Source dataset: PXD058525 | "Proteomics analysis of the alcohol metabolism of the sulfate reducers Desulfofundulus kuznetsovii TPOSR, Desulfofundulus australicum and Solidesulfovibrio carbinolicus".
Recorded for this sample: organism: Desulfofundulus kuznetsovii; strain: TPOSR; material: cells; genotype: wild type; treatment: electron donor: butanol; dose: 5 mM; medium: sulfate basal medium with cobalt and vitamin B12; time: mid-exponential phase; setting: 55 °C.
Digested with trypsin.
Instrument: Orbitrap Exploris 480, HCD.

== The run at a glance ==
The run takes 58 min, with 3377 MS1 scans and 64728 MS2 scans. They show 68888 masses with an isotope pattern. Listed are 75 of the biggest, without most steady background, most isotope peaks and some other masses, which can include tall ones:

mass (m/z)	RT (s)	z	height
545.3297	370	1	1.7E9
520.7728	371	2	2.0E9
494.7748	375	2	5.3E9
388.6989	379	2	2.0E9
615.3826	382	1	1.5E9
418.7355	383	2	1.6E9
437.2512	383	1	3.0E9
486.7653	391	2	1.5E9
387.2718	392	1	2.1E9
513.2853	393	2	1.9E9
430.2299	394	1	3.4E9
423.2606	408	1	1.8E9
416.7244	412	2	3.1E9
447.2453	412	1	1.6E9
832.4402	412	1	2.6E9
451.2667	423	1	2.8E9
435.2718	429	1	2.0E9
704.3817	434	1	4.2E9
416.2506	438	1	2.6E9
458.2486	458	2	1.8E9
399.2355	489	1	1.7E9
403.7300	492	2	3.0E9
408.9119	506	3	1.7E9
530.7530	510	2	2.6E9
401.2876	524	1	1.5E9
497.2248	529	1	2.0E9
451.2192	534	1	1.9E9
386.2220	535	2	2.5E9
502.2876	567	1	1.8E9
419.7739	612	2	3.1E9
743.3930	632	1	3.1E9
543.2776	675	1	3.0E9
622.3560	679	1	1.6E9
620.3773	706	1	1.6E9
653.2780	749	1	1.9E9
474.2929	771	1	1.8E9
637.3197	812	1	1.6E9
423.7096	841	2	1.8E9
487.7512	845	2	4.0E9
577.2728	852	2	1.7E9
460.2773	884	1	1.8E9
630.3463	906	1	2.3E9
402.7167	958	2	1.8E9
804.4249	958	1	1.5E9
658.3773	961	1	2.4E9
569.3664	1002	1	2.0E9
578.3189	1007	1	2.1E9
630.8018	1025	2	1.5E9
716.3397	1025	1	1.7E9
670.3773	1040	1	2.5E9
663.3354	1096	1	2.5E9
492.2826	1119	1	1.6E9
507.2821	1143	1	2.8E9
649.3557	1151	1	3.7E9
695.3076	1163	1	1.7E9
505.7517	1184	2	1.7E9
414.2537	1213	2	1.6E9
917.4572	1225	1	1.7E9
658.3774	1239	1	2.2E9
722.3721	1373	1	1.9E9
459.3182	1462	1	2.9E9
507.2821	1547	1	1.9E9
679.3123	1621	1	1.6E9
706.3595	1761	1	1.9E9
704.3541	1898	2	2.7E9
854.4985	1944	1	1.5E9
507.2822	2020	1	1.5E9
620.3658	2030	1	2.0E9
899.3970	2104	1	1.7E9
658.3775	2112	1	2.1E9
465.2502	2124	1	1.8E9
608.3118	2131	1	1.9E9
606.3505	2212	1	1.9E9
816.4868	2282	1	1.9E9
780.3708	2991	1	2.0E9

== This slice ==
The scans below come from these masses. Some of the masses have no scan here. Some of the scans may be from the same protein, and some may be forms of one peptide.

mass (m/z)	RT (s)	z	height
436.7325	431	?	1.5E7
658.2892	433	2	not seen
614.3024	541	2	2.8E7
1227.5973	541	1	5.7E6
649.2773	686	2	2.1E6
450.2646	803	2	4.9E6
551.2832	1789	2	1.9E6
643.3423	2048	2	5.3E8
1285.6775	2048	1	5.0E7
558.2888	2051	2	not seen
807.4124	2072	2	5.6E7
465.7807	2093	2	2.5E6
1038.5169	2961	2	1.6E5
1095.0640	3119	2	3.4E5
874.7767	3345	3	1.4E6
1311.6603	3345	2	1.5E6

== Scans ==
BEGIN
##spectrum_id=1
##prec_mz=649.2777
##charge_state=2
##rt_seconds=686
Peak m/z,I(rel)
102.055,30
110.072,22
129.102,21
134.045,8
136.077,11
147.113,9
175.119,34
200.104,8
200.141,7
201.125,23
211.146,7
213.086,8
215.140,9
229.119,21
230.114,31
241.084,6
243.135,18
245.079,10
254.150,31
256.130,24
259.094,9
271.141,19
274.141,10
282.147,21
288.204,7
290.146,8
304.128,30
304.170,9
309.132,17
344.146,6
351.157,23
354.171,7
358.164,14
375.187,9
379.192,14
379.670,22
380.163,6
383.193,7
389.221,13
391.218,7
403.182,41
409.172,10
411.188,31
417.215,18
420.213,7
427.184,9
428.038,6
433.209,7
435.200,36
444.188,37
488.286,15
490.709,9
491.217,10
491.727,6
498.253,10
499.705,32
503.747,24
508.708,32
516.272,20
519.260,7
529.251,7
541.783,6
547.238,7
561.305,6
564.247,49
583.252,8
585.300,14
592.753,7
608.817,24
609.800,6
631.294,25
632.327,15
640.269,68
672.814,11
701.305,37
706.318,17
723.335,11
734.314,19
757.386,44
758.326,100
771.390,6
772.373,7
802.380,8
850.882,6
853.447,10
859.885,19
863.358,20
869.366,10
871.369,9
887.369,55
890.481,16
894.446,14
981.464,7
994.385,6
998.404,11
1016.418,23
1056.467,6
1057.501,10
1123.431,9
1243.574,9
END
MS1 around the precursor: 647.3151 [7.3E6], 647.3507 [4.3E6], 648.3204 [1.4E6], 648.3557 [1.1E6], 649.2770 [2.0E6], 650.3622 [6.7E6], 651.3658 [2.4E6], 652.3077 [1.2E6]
Assigned peaks: 758.326 y(6)+; 640.269 prec-H2O++; 887.369 y(7)+; 564.247 y(4)+; 444.188 y(7)++; 701.305 y(5)+; 435.200 y(3)+; 175.119 y(1)+; 508.708 y(8)++; 499.705 y(8)-H2O++; 254.150 a(3)+; 411.188 b(4)+; 102.055 imm E; 1016.418 y(8)+; 351.157 y(5)++; 379.670 y(6)++; 110.072 imm H; 282.147 b(3)+; 863.358 b(8)+; 734.314 b(7)+; 243.135 internal IE; 706.318 a(7)+; 998.404 y(8)-H2O+; 869.366 y(7)-H2O+; 259.094 internal EE; 215.140 internal IE-CO; 1123.431 b(10)+; 383.193 a(4)+; 241.084 internal EE-H2O; 994.385 b(9)+
Possible identities:
1. (pyro)-QGIEEGHEMER (near certain)

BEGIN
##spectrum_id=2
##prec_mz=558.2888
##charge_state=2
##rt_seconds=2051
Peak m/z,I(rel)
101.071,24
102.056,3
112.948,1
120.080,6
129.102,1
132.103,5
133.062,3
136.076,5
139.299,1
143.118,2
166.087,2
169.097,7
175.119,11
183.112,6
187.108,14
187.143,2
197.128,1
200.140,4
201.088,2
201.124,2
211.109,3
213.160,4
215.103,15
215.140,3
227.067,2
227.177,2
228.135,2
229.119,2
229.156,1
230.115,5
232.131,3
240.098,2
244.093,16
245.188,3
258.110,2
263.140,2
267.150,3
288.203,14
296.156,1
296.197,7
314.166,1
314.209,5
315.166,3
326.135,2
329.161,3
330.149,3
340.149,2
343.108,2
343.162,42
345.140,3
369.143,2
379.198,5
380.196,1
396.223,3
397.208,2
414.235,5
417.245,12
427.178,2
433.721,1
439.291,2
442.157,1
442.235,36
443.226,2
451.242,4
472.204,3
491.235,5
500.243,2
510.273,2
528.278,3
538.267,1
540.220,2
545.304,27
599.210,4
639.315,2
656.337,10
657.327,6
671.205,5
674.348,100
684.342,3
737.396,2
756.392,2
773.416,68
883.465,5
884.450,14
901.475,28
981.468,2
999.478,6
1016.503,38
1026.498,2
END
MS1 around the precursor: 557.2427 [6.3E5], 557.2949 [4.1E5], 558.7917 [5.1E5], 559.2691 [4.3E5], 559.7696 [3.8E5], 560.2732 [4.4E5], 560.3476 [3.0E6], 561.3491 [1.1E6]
Assigned peaks: 674.348 y(5)+; 773.416 y(6)+; 343.162 b(3)+; 1016.503 y(8)+; 442.235 b(4)+; 901.475 y(7)+; 545.304 y(4)+; 101.071 imm Q; 244.093 internal DQ; 215.103 b(2)+; 187.108 a(2)+; 884.450 y(7)-NH3+; 288.203 y(2)+; 417.245 y(3)+; 175.119 y(1)+; 656.337 y(5)-H2O+; 657.327 y(5)-NH3+; 999.478 y(8)-NH3+; 883.465 y(7)-H2O+; 230.115 internal EQ-CO; 414.235 a(4)+; 451.242 y(7)++; 200.140 internal QV-CO; 102.056 imm E; 528.278 y(4)-NH3+; 211.109 internal VE-H2O; 315.166 a(3)+; 329.161 y(5)-NH3++; 472.204 internal DQVE; 326.135 b(3)-NH3+; 500.243 y(8)-NH3++; 229.119 internal VE; 756.392 y(6)-NH3+; 201.124 internal VE-CO; 228.135 internal QV; 258.110 internal EQ; 240.098 internal EQ-H2O
Possible identities:
1. VDQVEQELR (near certain)

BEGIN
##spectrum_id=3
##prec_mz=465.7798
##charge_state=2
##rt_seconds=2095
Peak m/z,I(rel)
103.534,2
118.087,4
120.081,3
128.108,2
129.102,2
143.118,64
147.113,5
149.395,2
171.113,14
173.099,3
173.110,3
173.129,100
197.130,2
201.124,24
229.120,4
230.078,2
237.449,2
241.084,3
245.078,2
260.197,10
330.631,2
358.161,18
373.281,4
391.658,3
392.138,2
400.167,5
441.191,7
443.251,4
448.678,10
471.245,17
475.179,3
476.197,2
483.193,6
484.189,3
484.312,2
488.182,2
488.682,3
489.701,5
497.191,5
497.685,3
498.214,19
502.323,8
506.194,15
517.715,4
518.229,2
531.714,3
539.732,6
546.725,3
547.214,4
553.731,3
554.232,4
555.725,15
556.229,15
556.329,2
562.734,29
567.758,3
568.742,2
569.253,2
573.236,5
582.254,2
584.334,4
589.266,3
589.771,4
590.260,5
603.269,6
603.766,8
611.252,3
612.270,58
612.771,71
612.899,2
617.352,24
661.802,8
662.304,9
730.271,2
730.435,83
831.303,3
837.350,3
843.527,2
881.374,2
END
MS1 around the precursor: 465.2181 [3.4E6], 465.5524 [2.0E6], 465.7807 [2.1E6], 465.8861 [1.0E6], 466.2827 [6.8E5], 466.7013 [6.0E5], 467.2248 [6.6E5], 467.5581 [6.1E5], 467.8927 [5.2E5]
Assigned peaks: 173.129 a(2)+; 730.435 y(6)+; 617.352 y(5)+; 201.124 b(2)+; 358.161 internal LDE; 471.245 internal LLDE; 260.197 y(2)+; 502.323 y(4)+; 147.113 y(1)+; 373.281 y(3)+; 843.527 y(7)+; 129.102 y(1)-H2O+; 484.312 y(4)-H2O+
Possible identities:
1. SLLDEIIK (near certain)

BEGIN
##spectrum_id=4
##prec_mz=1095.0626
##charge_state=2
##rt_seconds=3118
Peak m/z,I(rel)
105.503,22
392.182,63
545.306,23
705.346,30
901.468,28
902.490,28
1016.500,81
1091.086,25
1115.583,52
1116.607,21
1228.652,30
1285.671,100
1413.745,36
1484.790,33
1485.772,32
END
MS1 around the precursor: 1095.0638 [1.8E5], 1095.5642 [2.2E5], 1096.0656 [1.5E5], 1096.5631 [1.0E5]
Relative to scan 2, this peptide measures about 1073.55 Da heavier. Recurring here: scan 2's y(4)+, y(7)+ and y(8)+.
Assigned peaks: 1285.671 y(11)+; 1016.500 y(8)+; 392.182 b(3)+; 1115.583 y(9)+; 1413.745 y(12)+; 1484.790 y(13)+; 1228.652 y(10)+; 705.346 b(6)+; 901.468 y(7)+; 545.306 y(4)+
Possible identities:
1. LYDLAEAQGLVDQVEQELR (near certain)

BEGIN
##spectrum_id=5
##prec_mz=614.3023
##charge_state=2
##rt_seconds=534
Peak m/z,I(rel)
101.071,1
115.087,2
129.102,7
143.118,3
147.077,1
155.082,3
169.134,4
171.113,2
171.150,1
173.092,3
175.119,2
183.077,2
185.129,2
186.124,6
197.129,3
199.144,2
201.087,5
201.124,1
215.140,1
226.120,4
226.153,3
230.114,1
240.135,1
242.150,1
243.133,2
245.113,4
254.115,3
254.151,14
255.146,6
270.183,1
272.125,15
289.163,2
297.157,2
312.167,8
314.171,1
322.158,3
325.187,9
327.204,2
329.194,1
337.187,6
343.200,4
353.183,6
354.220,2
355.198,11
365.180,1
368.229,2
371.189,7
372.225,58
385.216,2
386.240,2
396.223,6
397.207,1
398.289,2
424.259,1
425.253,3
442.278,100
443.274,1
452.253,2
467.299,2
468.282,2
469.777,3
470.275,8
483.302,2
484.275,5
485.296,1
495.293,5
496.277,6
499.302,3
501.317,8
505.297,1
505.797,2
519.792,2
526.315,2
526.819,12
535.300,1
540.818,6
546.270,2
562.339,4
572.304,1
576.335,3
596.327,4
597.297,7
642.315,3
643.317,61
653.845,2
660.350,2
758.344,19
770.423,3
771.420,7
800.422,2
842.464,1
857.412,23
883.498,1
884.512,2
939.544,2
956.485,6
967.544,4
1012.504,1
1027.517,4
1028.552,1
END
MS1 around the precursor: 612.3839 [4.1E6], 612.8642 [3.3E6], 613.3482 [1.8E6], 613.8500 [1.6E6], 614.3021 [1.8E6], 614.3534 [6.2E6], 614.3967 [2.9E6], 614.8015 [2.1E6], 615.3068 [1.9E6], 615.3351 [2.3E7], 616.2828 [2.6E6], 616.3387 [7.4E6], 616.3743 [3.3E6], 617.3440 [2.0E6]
Assigned peaks: 643.317 y(7)+; 857.412 y(9)+; 758.344 y(8)+; 272.125 b(3)+; 371.189 b(4)+; 956.485 y(10)+; 353.183 b(4)-H2O+; 201.087 b(2)+; 343.200 a(4)+; 226.120 internal PGA; 1027.517 y(11)+; 254.115 b(3)-H2O+; 173.092 a(2)+; 546.270 y(6)+; 175.119 y(1)+; 289.163 y(3)+; 183.077 b(2)-H2O+; 452.253 b(5)-H2O+; 270.183 internal AVV; 242.150 internal AAV; 314.171 internal VVD
Possible identities:
1. EAAVVDPGAEGGR (near certain)

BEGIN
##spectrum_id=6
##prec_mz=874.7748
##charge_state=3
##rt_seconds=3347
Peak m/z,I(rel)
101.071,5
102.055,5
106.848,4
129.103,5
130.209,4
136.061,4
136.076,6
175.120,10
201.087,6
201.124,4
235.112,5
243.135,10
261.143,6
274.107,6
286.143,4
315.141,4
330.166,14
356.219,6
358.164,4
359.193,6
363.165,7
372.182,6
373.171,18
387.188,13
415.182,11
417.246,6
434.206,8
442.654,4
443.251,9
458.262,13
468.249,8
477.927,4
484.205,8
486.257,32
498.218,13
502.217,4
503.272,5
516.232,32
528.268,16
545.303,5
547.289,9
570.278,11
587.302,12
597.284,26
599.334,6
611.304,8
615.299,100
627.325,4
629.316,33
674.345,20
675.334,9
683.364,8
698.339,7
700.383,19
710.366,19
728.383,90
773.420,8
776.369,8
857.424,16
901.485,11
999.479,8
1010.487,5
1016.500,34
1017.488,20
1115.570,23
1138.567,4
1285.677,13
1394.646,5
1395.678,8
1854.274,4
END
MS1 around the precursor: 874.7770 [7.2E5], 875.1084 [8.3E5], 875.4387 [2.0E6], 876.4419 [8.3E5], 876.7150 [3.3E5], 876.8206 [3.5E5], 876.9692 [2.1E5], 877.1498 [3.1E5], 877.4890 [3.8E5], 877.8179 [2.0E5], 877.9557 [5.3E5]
Against scan 4, the neutral mass is about 433.19 Da heavier. Recurring here: that scan's y(4)+, y(7)+, y(8)+, y(9)+ and y(11)+.
Assigned peaks: 1016.500 y(8)+; 1115.570 y(9)+; 674.345 y(5)+; 528.268 y(4)-NH3+; 1285.677 y(11)+; 901.485 y(7)+; 175.120 y(1)+; 547.289 b(5)+; 434.206 b(4)+; 773.420 y(6)+; 999.479 y(8)-NH3+; 363.165 b(3)+; 136.076 imm Y; 417.246 y(3)+; 1394.646 b(13)+; 545.303 y(4)+; 102.055 imm E; 101.071 imm Q; 235.112 b(2)+
Possible identities:
1. YAQALYDLAEAQGLVDQVEQELR (near certain)

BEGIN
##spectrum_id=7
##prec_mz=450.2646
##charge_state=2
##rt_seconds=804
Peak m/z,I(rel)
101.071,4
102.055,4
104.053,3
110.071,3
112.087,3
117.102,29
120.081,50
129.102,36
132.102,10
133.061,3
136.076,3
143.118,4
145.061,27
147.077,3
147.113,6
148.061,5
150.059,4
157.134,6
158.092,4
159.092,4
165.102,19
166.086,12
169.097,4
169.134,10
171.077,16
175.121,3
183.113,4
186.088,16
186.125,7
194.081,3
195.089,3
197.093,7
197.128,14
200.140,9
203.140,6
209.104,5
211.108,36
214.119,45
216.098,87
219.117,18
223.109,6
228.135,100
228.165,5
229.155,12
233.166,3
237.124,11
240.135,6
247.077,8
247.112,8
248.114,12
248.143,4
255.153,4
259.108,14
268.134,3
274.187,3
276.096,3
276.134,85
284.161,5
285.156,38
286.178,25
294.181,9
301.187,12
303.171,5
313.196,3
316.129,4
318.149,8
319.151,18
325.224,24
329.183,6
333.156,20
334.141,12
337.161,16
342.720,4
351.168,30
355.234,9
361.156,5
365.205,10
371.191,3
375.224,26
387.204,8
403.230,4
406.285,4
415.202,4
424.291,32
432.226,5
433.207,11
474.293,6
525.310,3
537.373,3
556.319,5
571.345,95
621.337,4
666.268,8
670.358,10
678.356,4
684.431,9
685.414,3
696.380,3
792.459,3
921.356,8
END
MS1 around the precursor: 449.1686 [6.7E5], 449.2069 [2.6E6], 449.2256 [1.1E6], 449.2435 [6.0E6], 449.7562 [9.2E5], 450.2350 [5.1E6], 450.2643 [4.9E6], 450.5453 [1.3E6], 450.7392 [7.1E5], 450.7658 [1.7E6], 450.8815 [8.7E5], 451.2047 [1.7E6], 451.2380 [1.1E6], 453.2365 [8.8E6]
Assigned peaks: none made
Possible identities: no peptide assigned

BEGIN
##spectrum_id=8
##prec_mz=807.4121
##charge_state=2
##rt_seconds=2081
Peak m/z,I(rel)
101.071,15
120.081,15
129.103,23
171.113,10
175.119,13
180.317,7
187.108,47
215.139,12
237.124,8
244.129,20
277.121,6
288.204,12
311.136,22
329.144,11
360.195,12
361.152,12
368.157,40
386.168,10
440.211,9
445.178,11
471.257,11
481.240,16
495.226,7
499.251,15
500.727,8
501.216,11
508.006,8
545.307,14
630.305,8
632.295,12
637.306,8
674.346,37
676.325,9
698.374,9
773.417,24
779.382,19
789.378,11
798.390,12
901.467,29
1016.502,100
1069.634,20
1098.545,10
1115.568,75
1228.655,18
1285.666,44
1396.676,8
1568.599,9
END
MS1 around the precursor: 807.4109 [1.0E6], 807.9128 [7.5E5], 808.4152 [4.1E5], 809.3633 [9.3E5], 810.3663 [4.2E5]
Against scan 2, this peptide measures about 498.25 Da heavier. The peaks in common include scan 2's y(1)+, y(2)+, y(4)+, y(5)+, y(6)+, y(7)+ and y(8)+.
Assigned peaks: 1016.502 y(8)+; 1115.568 y(9)+; 1285.666 y(11)+; 368.157 b(4)-H2O+; 674.346 y(5)+; 901.467 y(7)+; 773.417 y(6)+; 311.136 b(3)-H2O+; 1228.655 y(10)+; 481.240 b(5)-H2O+; 101.071 imm Q; 499.251 b(5)+; 545.307 y(4)+; 175.119 y(1)+; 288.204 y(2)+; 471.257 a(5)+; 329.144 b(3)+; 171.113 internal GL; 1098.545 y(9)-NH3+; 386.168 b(4)+; 698.374 y(12)-H2O++
Possible identities:
1. EAQGLVDQVEQELR (near certain)

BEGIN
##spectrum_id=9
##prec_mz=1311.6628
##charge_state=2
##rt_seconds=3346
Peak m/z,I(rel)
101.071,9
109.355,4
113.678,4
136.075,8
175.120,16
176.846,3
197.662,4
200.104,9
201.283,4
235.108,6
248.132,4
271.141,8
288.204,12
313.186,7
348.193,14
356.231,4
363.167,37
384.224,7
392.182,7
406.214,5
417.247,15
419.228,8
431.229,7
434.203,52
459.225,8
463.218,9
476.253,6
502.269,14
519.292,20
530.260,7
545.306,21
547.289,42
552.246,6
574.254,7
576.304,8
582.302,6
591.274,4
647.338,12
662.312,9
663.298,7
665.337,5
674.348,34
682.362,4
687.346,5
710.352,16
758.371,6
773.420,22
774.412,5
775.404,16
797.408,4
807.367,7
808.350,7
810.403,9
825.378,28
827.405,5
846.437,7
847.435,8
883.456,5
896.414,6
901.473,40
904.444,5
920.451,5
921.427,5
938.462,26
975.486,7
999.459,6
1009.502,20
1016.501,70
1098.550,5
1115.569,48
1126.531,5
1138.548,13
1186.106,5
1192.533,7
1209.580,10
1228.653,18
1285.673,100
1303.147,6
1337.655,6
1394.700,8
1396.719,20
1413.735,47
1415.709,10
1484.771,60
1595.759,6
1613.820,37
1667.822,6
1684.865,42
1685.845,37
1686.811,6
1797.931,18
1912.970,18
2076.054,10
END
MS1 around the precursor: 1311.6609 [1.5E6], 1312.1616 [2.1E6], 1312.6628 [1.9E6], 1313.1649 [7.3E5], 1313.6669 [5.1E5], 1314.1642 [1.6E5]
The same neutral mass as scan 6, in a different charge state and at about the same time. Shared peaks include that scan's y(3)+, y(4)+, y(5)+, y(6)+, y(7)+, y(8)+, y(9)+ and y(11)+.
Assigned peaks: 1285.673 y(11)+; 1016.501 y(8)+; 1484.771 y(13)+; 434.203 b(4)+; 1115.569 y(9)+; 1413.735 y(12)+; 547.289 b(5)+; 1684.865 y(15)+; 901.473 y(7)+; 1613.820 y(14)+; 363.167 b(3)+; 674.348 y(5)+; 825.378 b(7)+; 938.462 b(8)+; 773.420 y(6)+; 545.306 y(4)+; 519.292 a(5)+; 1396.719 y(12)-NH3+; 1009.502 b(9)+; 1912.970 y(17)+; 1797.931 y(16)+; 1228.653 y(10)+; 175.120 y(1)+; 710.352 b(6)+; 417.247 y(3)+; 348.193 internal ALY; 1138.548 b(10)+; 288.204 y(2)+; 1209.580 b(11)+; 2076.054 y(18)+; 463.218 internal ALYD; 101.071 imm Q; 200.104 internal AQ; 136.075 imm Y; 271.141 internal AQA; 807.367 b(7)-H2O+; 313.186 internal QAL; 808.350 b(7)-NH3+; 392.182 internal LYD; 530.260 b(5)-NH3+; 384.224 internal AQAL; 235.108 b(2)+; 1337.655 b(12)+; 1667.822 y(15)-NH3+; 476.253 internal QALY; 1303.147 prec-NH3++; 921.427 b(8)-NH3+; 1186.106 y(21)-NH3++; 920.451 b(8)-H2O+; 883.456 y(7)-H2O+; 1098.550 y(9)-NH3+; 682.362 a(6)+
Possible identities:
1. YAQALYDLAEAQGLVDQVEQELR (near certain)

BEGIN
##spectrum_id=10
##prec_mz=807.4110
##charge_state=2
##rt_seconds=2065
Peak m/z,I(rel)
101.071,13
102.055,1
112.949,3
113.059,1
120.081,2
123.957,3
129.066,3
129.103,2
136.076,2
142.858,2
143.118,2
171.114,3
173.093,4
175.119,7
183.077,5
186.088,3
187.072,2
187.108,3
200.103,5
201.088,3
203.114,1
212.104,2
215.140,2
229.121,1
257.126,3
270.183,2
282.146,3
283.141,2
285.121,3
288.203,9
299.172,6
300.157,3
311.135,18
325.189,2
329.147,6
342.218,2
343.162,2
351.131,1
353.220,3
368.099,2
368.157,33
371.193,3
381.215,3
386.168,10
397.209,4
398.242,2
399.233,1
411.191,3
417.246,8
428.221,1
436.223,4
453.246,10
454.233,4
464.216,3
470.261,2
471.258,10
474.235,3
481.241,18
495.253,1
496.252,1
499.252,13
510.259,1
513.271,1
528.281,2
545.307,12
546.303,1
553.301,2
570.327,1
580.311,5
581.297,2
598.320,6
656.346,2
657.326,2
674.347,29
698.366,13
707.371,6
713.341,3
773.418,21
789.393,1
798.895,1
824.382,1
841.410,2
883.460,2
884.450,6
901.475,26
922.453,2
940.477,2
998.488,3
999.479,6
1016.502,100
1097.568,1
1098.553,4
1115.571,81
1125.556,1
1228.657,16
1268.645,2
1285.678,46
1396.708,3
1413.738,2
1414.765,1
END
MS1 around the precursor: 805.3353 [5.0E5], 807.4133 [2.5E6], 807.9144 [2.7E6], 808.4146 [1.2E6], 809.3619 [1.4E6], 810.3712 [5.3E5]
Same precursor as scan 8 and at about the same time. The peaks in common include scan 8's y(4)+, y(5)+, y(6)+, y(7)+, y(8)+, y(9)+, y(10)+ and y(11)+.
Assigned peaks: 1016.502 y(8)+; 1115.571 y(9)+; 1285.678 y(11)+; 368.157 b(4)-H2O+; 674.347 y(5)+; 901.475 y(7)+; 773.418 y(6)+; 311.135 b(3)-H2O+; 481.241 b(5)-H2O+; 1228.657 y(10)+; 101.071 imm Q; 499.252 b(5)+; 698.366 y(12)-H2O++; 545.307 y(4)+; 471.258 a(5)+; 386.168 b(4)+; 288.203 y(2)+; 417.246 y(3)+; 175.119 y(1)+; 999.479 y(8)-NH3+; 329.147 b(3)+; 884.450 y(7)-NH3+; 299.172 internal QGL; 707.371 y(12)++; 598.320 b(6)+; 183.077 b(2)-H2O+; 580.311 b(6)-H2O+; 200.103 internal AQ; 173.093 a(2)+; 1098.553 y(9)-NH3+; 171.114 internal GL; 371.193 internal QEL; 201.088 b(2)+; 1396.708 y(12)-NH3+; 186.088 internal QG; 257.126 internal AQG; 998.488 y(8)-H2O+; 713.341 b(7)+; 1413.738 y(12)+; 940.477 b(9)+; 270.183 internal GLV; 841.410 b(8)+; 343.162 internal VDQ; 883.460 y(7)-H2O+; 143.118 internal GL-CO; 581.297 b(6)-NH3+; 528.281 y(4)-NH3+; 1268.645 y(11)-NH3+; 657.326 y(5)-NH3+; 398.242 internal QGLV; 1097.568 y(9)-H2O+; 102.055 a(1)+; 824.382 b(8)-NH3+; 798.895 prec-NH3++; 399.233 y(3)-H2O+; 229.121 internal VE; 570.327 a(6)+
Possible identities:
1. EAQGLVDQVEQELR (near certain)

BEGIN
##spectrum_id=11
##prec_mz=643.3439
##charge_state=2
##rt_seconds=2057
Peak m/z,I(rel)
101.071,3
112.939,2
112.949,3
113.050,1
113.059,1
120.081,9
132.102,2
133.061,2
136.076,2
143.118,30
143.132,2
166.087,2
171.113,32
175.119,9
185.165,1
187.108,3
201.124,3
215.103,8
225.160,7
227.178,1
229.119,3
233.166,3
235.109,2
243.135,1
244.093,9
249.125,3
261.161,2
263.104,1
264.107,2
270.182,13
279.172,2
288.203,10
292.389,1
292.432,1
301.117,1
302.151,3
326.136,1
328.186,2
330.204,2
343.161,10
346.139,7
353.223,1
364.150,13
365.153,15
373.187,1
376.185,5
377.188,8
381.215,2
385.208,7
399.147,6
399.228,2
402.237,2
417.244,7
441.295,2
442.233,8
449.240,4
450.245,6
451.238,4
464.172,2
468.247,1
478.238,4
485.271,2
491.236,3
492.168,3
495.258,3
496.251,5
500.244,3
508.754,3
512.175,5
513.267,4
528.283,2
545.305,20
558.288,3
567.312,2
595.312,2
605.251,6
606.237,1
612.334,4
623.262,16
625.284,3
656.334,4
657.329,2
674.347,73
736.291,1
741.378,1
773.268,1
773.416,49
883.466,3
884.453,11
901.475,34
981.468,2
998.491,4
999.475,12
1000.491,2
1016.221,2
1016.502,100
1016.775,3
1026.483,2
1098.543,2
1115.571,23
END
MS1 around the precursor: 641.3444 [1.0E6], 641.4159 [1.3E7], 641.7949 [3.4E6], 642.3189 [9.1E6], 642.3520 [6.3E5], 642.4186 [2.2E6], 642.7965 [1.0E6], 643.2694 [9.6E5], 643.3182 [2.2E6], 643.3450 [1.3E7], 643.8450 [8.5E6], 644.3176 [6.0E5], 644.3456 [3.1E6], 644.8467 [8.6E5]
Relative to scan 2, this peptide measures about 170.11 Da heavier. Shared peaks include that scan's y(2)+, y(3)+, y(4)+, y(5)+, y(6)+, y(7)+, y(7)++ and y(8)+. Shifted by that mass: scan 2's b(2)+ to 385.208 (b(4)+ here), b(3)+ to 513.267 (b(5)+ here), b(4)+ to 612.334 (b(6)+ here).
Assigned peaks: 1016.502 y(8)+; 674.347 y(5)+; 773.416 y(6)+; 901.475 y(7)+; 171.113 b(2)+; 143.118 a(2)+; 1115.571 y(9)+; 545.305 y(4)+; 270.182 b(3)+; 999.475 y(8)-NH3+; 884.453 y(7)-NH3+; 288.203 y(2)+; 343.161 internal VDQ; 175.119 y(1)+; 244.093 internal DQ; 442.233 y(7)-H2O++; 215.103 internal VD; 385.208 b(4)+; 417.244 y(3)+; 612.334 b(6)+; 656.334 y(5)-H2O+; 513.267 b(5)+; 451.238 y(7)++; 500.244 y(8)-NH3++; 201.124 internal VE-CO; 187.108 internal VD-CO; 229.119 internal VE; 883.466 y(7)-H2O+; 558.288 y(9)++; 508.754 y(8)++; 495.258 b(5)-H2O+; 101.071 imm Q; 485.271 a(5)+; 1098.543 y(9)-NH3+; 328.186 internal LVD; 595.312 b(6)-NH3+; 528.283 y(4)-NH3+; 243.135 internal EL; 741.378 b(7)+
Possible identities:
1. GLVDQVEQELR (near certain)

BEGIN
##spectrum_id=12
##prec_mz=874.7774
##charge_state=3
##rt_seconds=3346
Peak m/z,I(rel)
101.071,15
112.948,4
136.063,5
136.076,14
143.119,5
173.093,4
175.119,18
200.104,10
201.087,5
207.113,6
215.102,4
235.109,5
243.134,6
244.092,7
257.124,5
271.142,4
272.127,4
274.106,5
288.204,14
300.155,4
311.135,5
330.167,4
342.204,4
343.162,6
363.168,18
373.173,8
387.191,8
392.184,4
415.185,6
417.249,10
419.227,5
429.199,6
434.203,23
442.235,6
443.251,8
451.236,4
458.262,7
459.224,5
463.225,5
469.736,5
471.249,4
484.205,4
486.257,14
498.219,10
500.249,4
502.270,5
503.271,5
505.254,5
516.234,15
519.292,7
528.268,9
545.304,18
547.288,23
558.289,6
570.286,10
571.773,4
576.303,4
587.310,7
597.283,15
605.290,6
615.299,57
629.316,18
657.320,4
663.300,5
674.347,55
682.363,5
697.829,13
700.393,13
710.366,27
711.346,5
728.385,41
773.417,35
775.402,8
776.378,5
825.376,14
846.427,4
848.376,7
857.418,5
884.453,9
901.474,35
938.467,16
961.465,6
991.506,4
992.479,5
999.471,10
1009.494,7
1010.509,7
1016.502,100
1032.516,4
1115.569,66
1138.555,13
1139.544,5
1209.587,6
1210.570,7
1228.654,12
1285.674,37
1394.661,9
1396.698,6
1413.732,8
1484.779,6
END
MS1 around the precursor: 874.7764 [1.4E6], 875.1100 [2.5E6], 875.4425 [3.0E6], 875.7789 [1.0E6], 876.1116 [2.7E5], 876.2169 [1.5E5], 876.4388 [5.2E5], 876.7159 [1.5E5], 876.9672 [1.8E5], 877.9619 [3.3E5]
Same neutral mass as scan 9, at another charge and at about the same time. Shared peaks include scan 9's y(6)+, y(7)+, y(8)+, y(9)+, y(10)+, y(11)+, y(12)+ and y(13)+.
Assigned peaks: 1016.502 y(8)+; 1115.569 y(9)+; 674.347 y(5)+; 1285.674 y(11)+; 773.417 y(6)+; 901.474 y(7)+; 434.203 b(4)+; 547.288 b(5)+; 175.119 y(1)+; 545.304 y(4)+; 363.168 b(3)+; 938.467 b(8)+; 101.071 imm Q; 288.204 y(2)+; 825.376 b(7)+; 136.076 imm Y; 1138.555 b(10)+; 1228.654 y(10)+; 200.104 internal AQ; 417.249 y(3)+; 999.471 y(8)-NH3+; 1394.661 b(13)+; 884.453 y(7)-NH3+; 1413.732 y(12)+; 244.092 internal DQ; 519.292 a(5)+; 1009.494 b(9)+; 429.199 internal DLAE; 1396.698 y(12)-NH3+; 343.162 internal VDQ; 1209.587 b(11)+; 207.113 a(2)+; 558.289 y(9)++; 442.235 y(7)-H2O++; 243.134 internal EL; 1484.779 y(13)+; 201.087 internal AE; 235.109 b(2)+; 257.124 internal AQG; 992.479 b(9)-NH3+; 272.127 internal AEA; 173.093 internal AE-CO; 215.102 internal VD; 300.155 internal DLA; 451.236 y(7)++; 392.184 internal LYD; 657.320 y(5)-NH3+; 271.142 internal AQA
Possible identities:
1. YAQALYDLAEAQGLVDQVEQELR (near certain)

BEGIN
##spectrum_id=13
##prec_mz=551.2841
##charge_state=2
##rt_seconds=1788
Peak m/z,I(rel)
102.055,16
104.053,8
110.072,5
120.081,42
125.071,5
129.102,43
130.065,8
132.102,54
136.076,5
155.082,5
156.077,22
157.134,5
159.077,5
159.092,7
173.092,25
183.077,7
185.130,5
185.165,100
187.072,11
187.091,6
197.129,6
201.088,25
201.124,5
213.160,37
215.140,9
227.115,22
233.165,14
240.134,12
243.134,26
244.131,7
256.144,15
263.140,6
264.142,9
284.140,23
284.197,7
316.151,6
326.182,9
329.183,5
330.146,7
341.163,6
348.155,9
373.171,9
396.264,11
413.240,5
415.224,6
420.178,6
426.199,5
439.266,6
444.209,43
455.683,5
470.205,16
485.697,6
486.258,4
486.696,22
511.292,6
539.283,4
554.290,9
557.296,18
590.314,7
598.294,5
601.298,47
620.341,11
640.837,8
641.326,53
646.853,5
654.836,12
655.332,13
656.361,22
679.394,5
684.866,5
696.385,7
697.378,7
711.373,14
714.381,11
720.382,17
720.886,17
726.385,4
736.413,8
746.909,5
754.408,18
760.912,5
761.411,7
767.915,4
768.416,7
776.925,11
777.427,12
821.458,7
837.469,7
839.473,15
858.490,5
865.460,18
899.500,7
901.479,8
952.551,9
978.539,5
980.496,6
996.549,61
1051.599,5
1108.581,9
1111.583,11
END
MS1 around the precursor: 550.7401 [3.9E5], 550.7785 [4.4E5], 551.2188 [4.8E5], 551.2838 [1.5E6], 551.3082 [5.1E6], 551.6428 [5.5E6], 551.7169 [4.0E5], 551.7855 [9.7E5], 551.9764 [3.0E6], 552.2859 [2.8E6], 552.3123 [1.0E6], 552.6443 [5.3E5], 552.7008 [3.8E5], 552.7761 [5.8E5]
Assigned peaks: 641.326 y(6)+; 120.081 imm F; 173.092 a(2)+; 201.088 b(2)+; 156.077 y(1)+; 227.115 y(2)+; 754.408 y(7)+; 102.055 a(1)+; 554.290 y(5)+; 348.155 b(3)+; 326.182 y(3)+; 901.479 y(8)+; 284.197 internal IVA; 330.146 b(3)-H2O+; 183.077 b(2)-H2O+; 439.266 y(4)+; 316.151 internal LSD; 110.072 imm H
Possible identities:
1. EAFLSDIVAH (near certain)

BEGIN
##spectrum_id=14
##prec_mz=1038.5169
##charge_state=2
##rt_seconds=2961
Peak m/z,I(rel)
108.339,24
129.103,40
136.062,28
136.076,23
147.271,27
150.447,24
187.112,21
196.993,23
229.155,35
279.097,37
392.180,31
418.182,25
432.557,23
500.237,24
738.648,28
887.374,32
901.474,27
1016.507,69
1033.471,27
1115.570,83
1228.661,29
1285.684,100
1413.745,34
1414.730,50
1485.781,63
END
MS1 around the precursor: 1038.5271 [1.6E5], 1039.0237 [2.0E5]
Compared with scan 4, this peptide measures about 113.09 Da lighter. Recurring here: scan 4's y(7)+, y(8)+, y(9)+, y(10)+, y(11)+ and y(12)+. Shifted by that mass: scan 4's b(3)+ to 279.097 (b(2)+ here).
Assigned peaks: 1285.684 y(11)+; 1115.570 y(9)+; 1016.507 y(8)+; 279.097 b(2)+; 1413.745 y(12)+; 392.180 b(3)+; 1228.661 y(10)+; 901.474 y(7)+; 500.237 internal EQEL; 136.076 imm Y
Possible identities:
1. YDLAEAQGLVDQVEQELR (very likely)

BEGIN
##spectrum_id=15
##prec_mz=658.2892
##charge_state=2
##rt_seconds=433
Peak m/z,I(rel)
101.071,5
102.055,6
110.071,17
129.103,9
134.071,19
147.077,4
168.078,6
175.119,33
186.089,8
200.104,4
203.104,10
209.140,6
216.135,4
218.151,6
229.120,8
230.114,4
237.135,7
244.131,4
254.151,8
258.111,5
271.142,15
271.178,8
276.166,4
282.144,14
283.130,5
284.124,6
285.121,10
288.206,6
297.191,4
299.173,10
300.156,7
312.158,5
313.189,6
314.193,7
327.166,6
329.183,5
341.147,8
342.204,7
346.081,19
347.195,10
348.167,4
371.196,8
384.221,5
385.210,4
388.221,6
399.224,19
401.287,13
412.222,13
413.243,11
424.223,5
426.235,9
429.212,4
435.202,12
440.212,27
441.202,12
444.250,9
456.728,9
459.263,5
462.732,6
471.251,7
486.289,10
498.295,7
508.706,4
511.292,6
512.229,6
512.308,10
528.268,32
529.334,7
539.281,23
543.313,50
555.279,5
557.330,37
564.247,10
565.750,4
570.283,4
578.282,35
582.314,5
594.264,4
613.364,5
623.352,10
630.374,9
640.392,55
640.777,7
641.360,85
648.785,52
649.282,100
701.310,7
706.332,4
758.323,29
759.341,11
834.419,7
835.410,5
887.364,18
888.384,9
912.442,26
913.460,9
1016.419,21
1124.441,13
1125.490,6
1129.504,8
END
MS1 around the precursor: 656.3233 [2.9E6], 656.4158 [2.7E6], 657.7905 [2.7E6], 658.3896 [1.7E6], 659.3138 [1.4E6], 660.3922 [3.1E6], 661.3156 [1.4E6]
Assigned peaks: 649.282 prec-NH3++; 648.785 prec-H2O++; 175.119 y(1)+; 758.323 y(6)+; 1016.419 y(8)+; 887.364 y(7)+; 110.071 imm H; 282.144 b(3)-NH3+; 435.202 y(3)+; 299.173 b(3)+; 564.247 y(4)+; 186.089 b(2)+; 1129.504 y(9)+; 271.178 a(3)+; 701.310 y(5)+; 300.156 internal GIE; 102.055 imm E; 168.078 b(2)-H2O+; 101.071 a(1)+; 508.706 y(8)++
Possible identities:
1. QGIEEGHEMER with an M+1 precursor (very likely)

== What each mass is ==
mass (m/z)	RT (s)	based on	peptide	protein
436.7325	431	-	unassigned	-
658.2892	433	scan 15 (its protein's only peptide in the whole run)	QGIEEGHEMER with an M+1 precursor	MazG-like family protein (A0A1M6D486) (rests on one peptide)
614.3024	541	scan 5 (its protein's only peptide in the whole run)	EAAVVDPGAEGGR	Glyoxylase, beta-lactamase superfamily II (A0A1M6IEQ9) (rests on one peptide)
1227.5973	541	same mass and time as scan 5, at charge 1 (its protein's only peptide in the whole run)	EAAVVDPGAEGGR	Glyoxylase, beta-lactamase superfamily II (A0A1M6IEQ9) (rests on one peptide)
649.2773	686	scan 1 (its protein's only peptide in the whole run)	(pyro)-QGIEEGHEMER	MazG-like family protein (A0A1M6D486) (rests on one peptide)
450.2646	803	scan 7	unassigned	-
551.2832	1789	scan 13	EAFLSDIVAH	atpH
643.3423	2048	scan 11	GLVDQVEQELR	atpH
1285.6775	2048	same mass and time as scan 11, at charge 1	GLVDQVEQELR	atpH
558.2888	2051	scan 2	VDQVEQELR	atpH
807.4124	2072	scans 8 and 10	EAQGLVDQVEQELR	atpH
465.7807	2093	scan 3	SLLDEIIK	Cysteine synthase (A0A1M6JN86)
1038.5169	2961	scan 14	YDLAEAQGLVDQVEQELR	atpH
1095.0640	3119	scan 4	LYDLAEAQGLVDQVEQELR	atpH
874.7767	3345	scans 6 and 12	YAQALYDLAEAQGLVDQVEQELR	atpH
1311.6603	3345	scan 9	YAQALYDLAEAQGLVDQVEQELR	atpH

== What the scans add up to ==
- Scans 2, 4, 6, 8, 9, 10, 11, 12, 13 and 14: 7 peptides of ATP synthase subunit delta (atpH, A0A1M6HNW3, Desulfofundulus thermosubterraneus). These scans cover residues 10-32 and 87-96 of its 180 residues.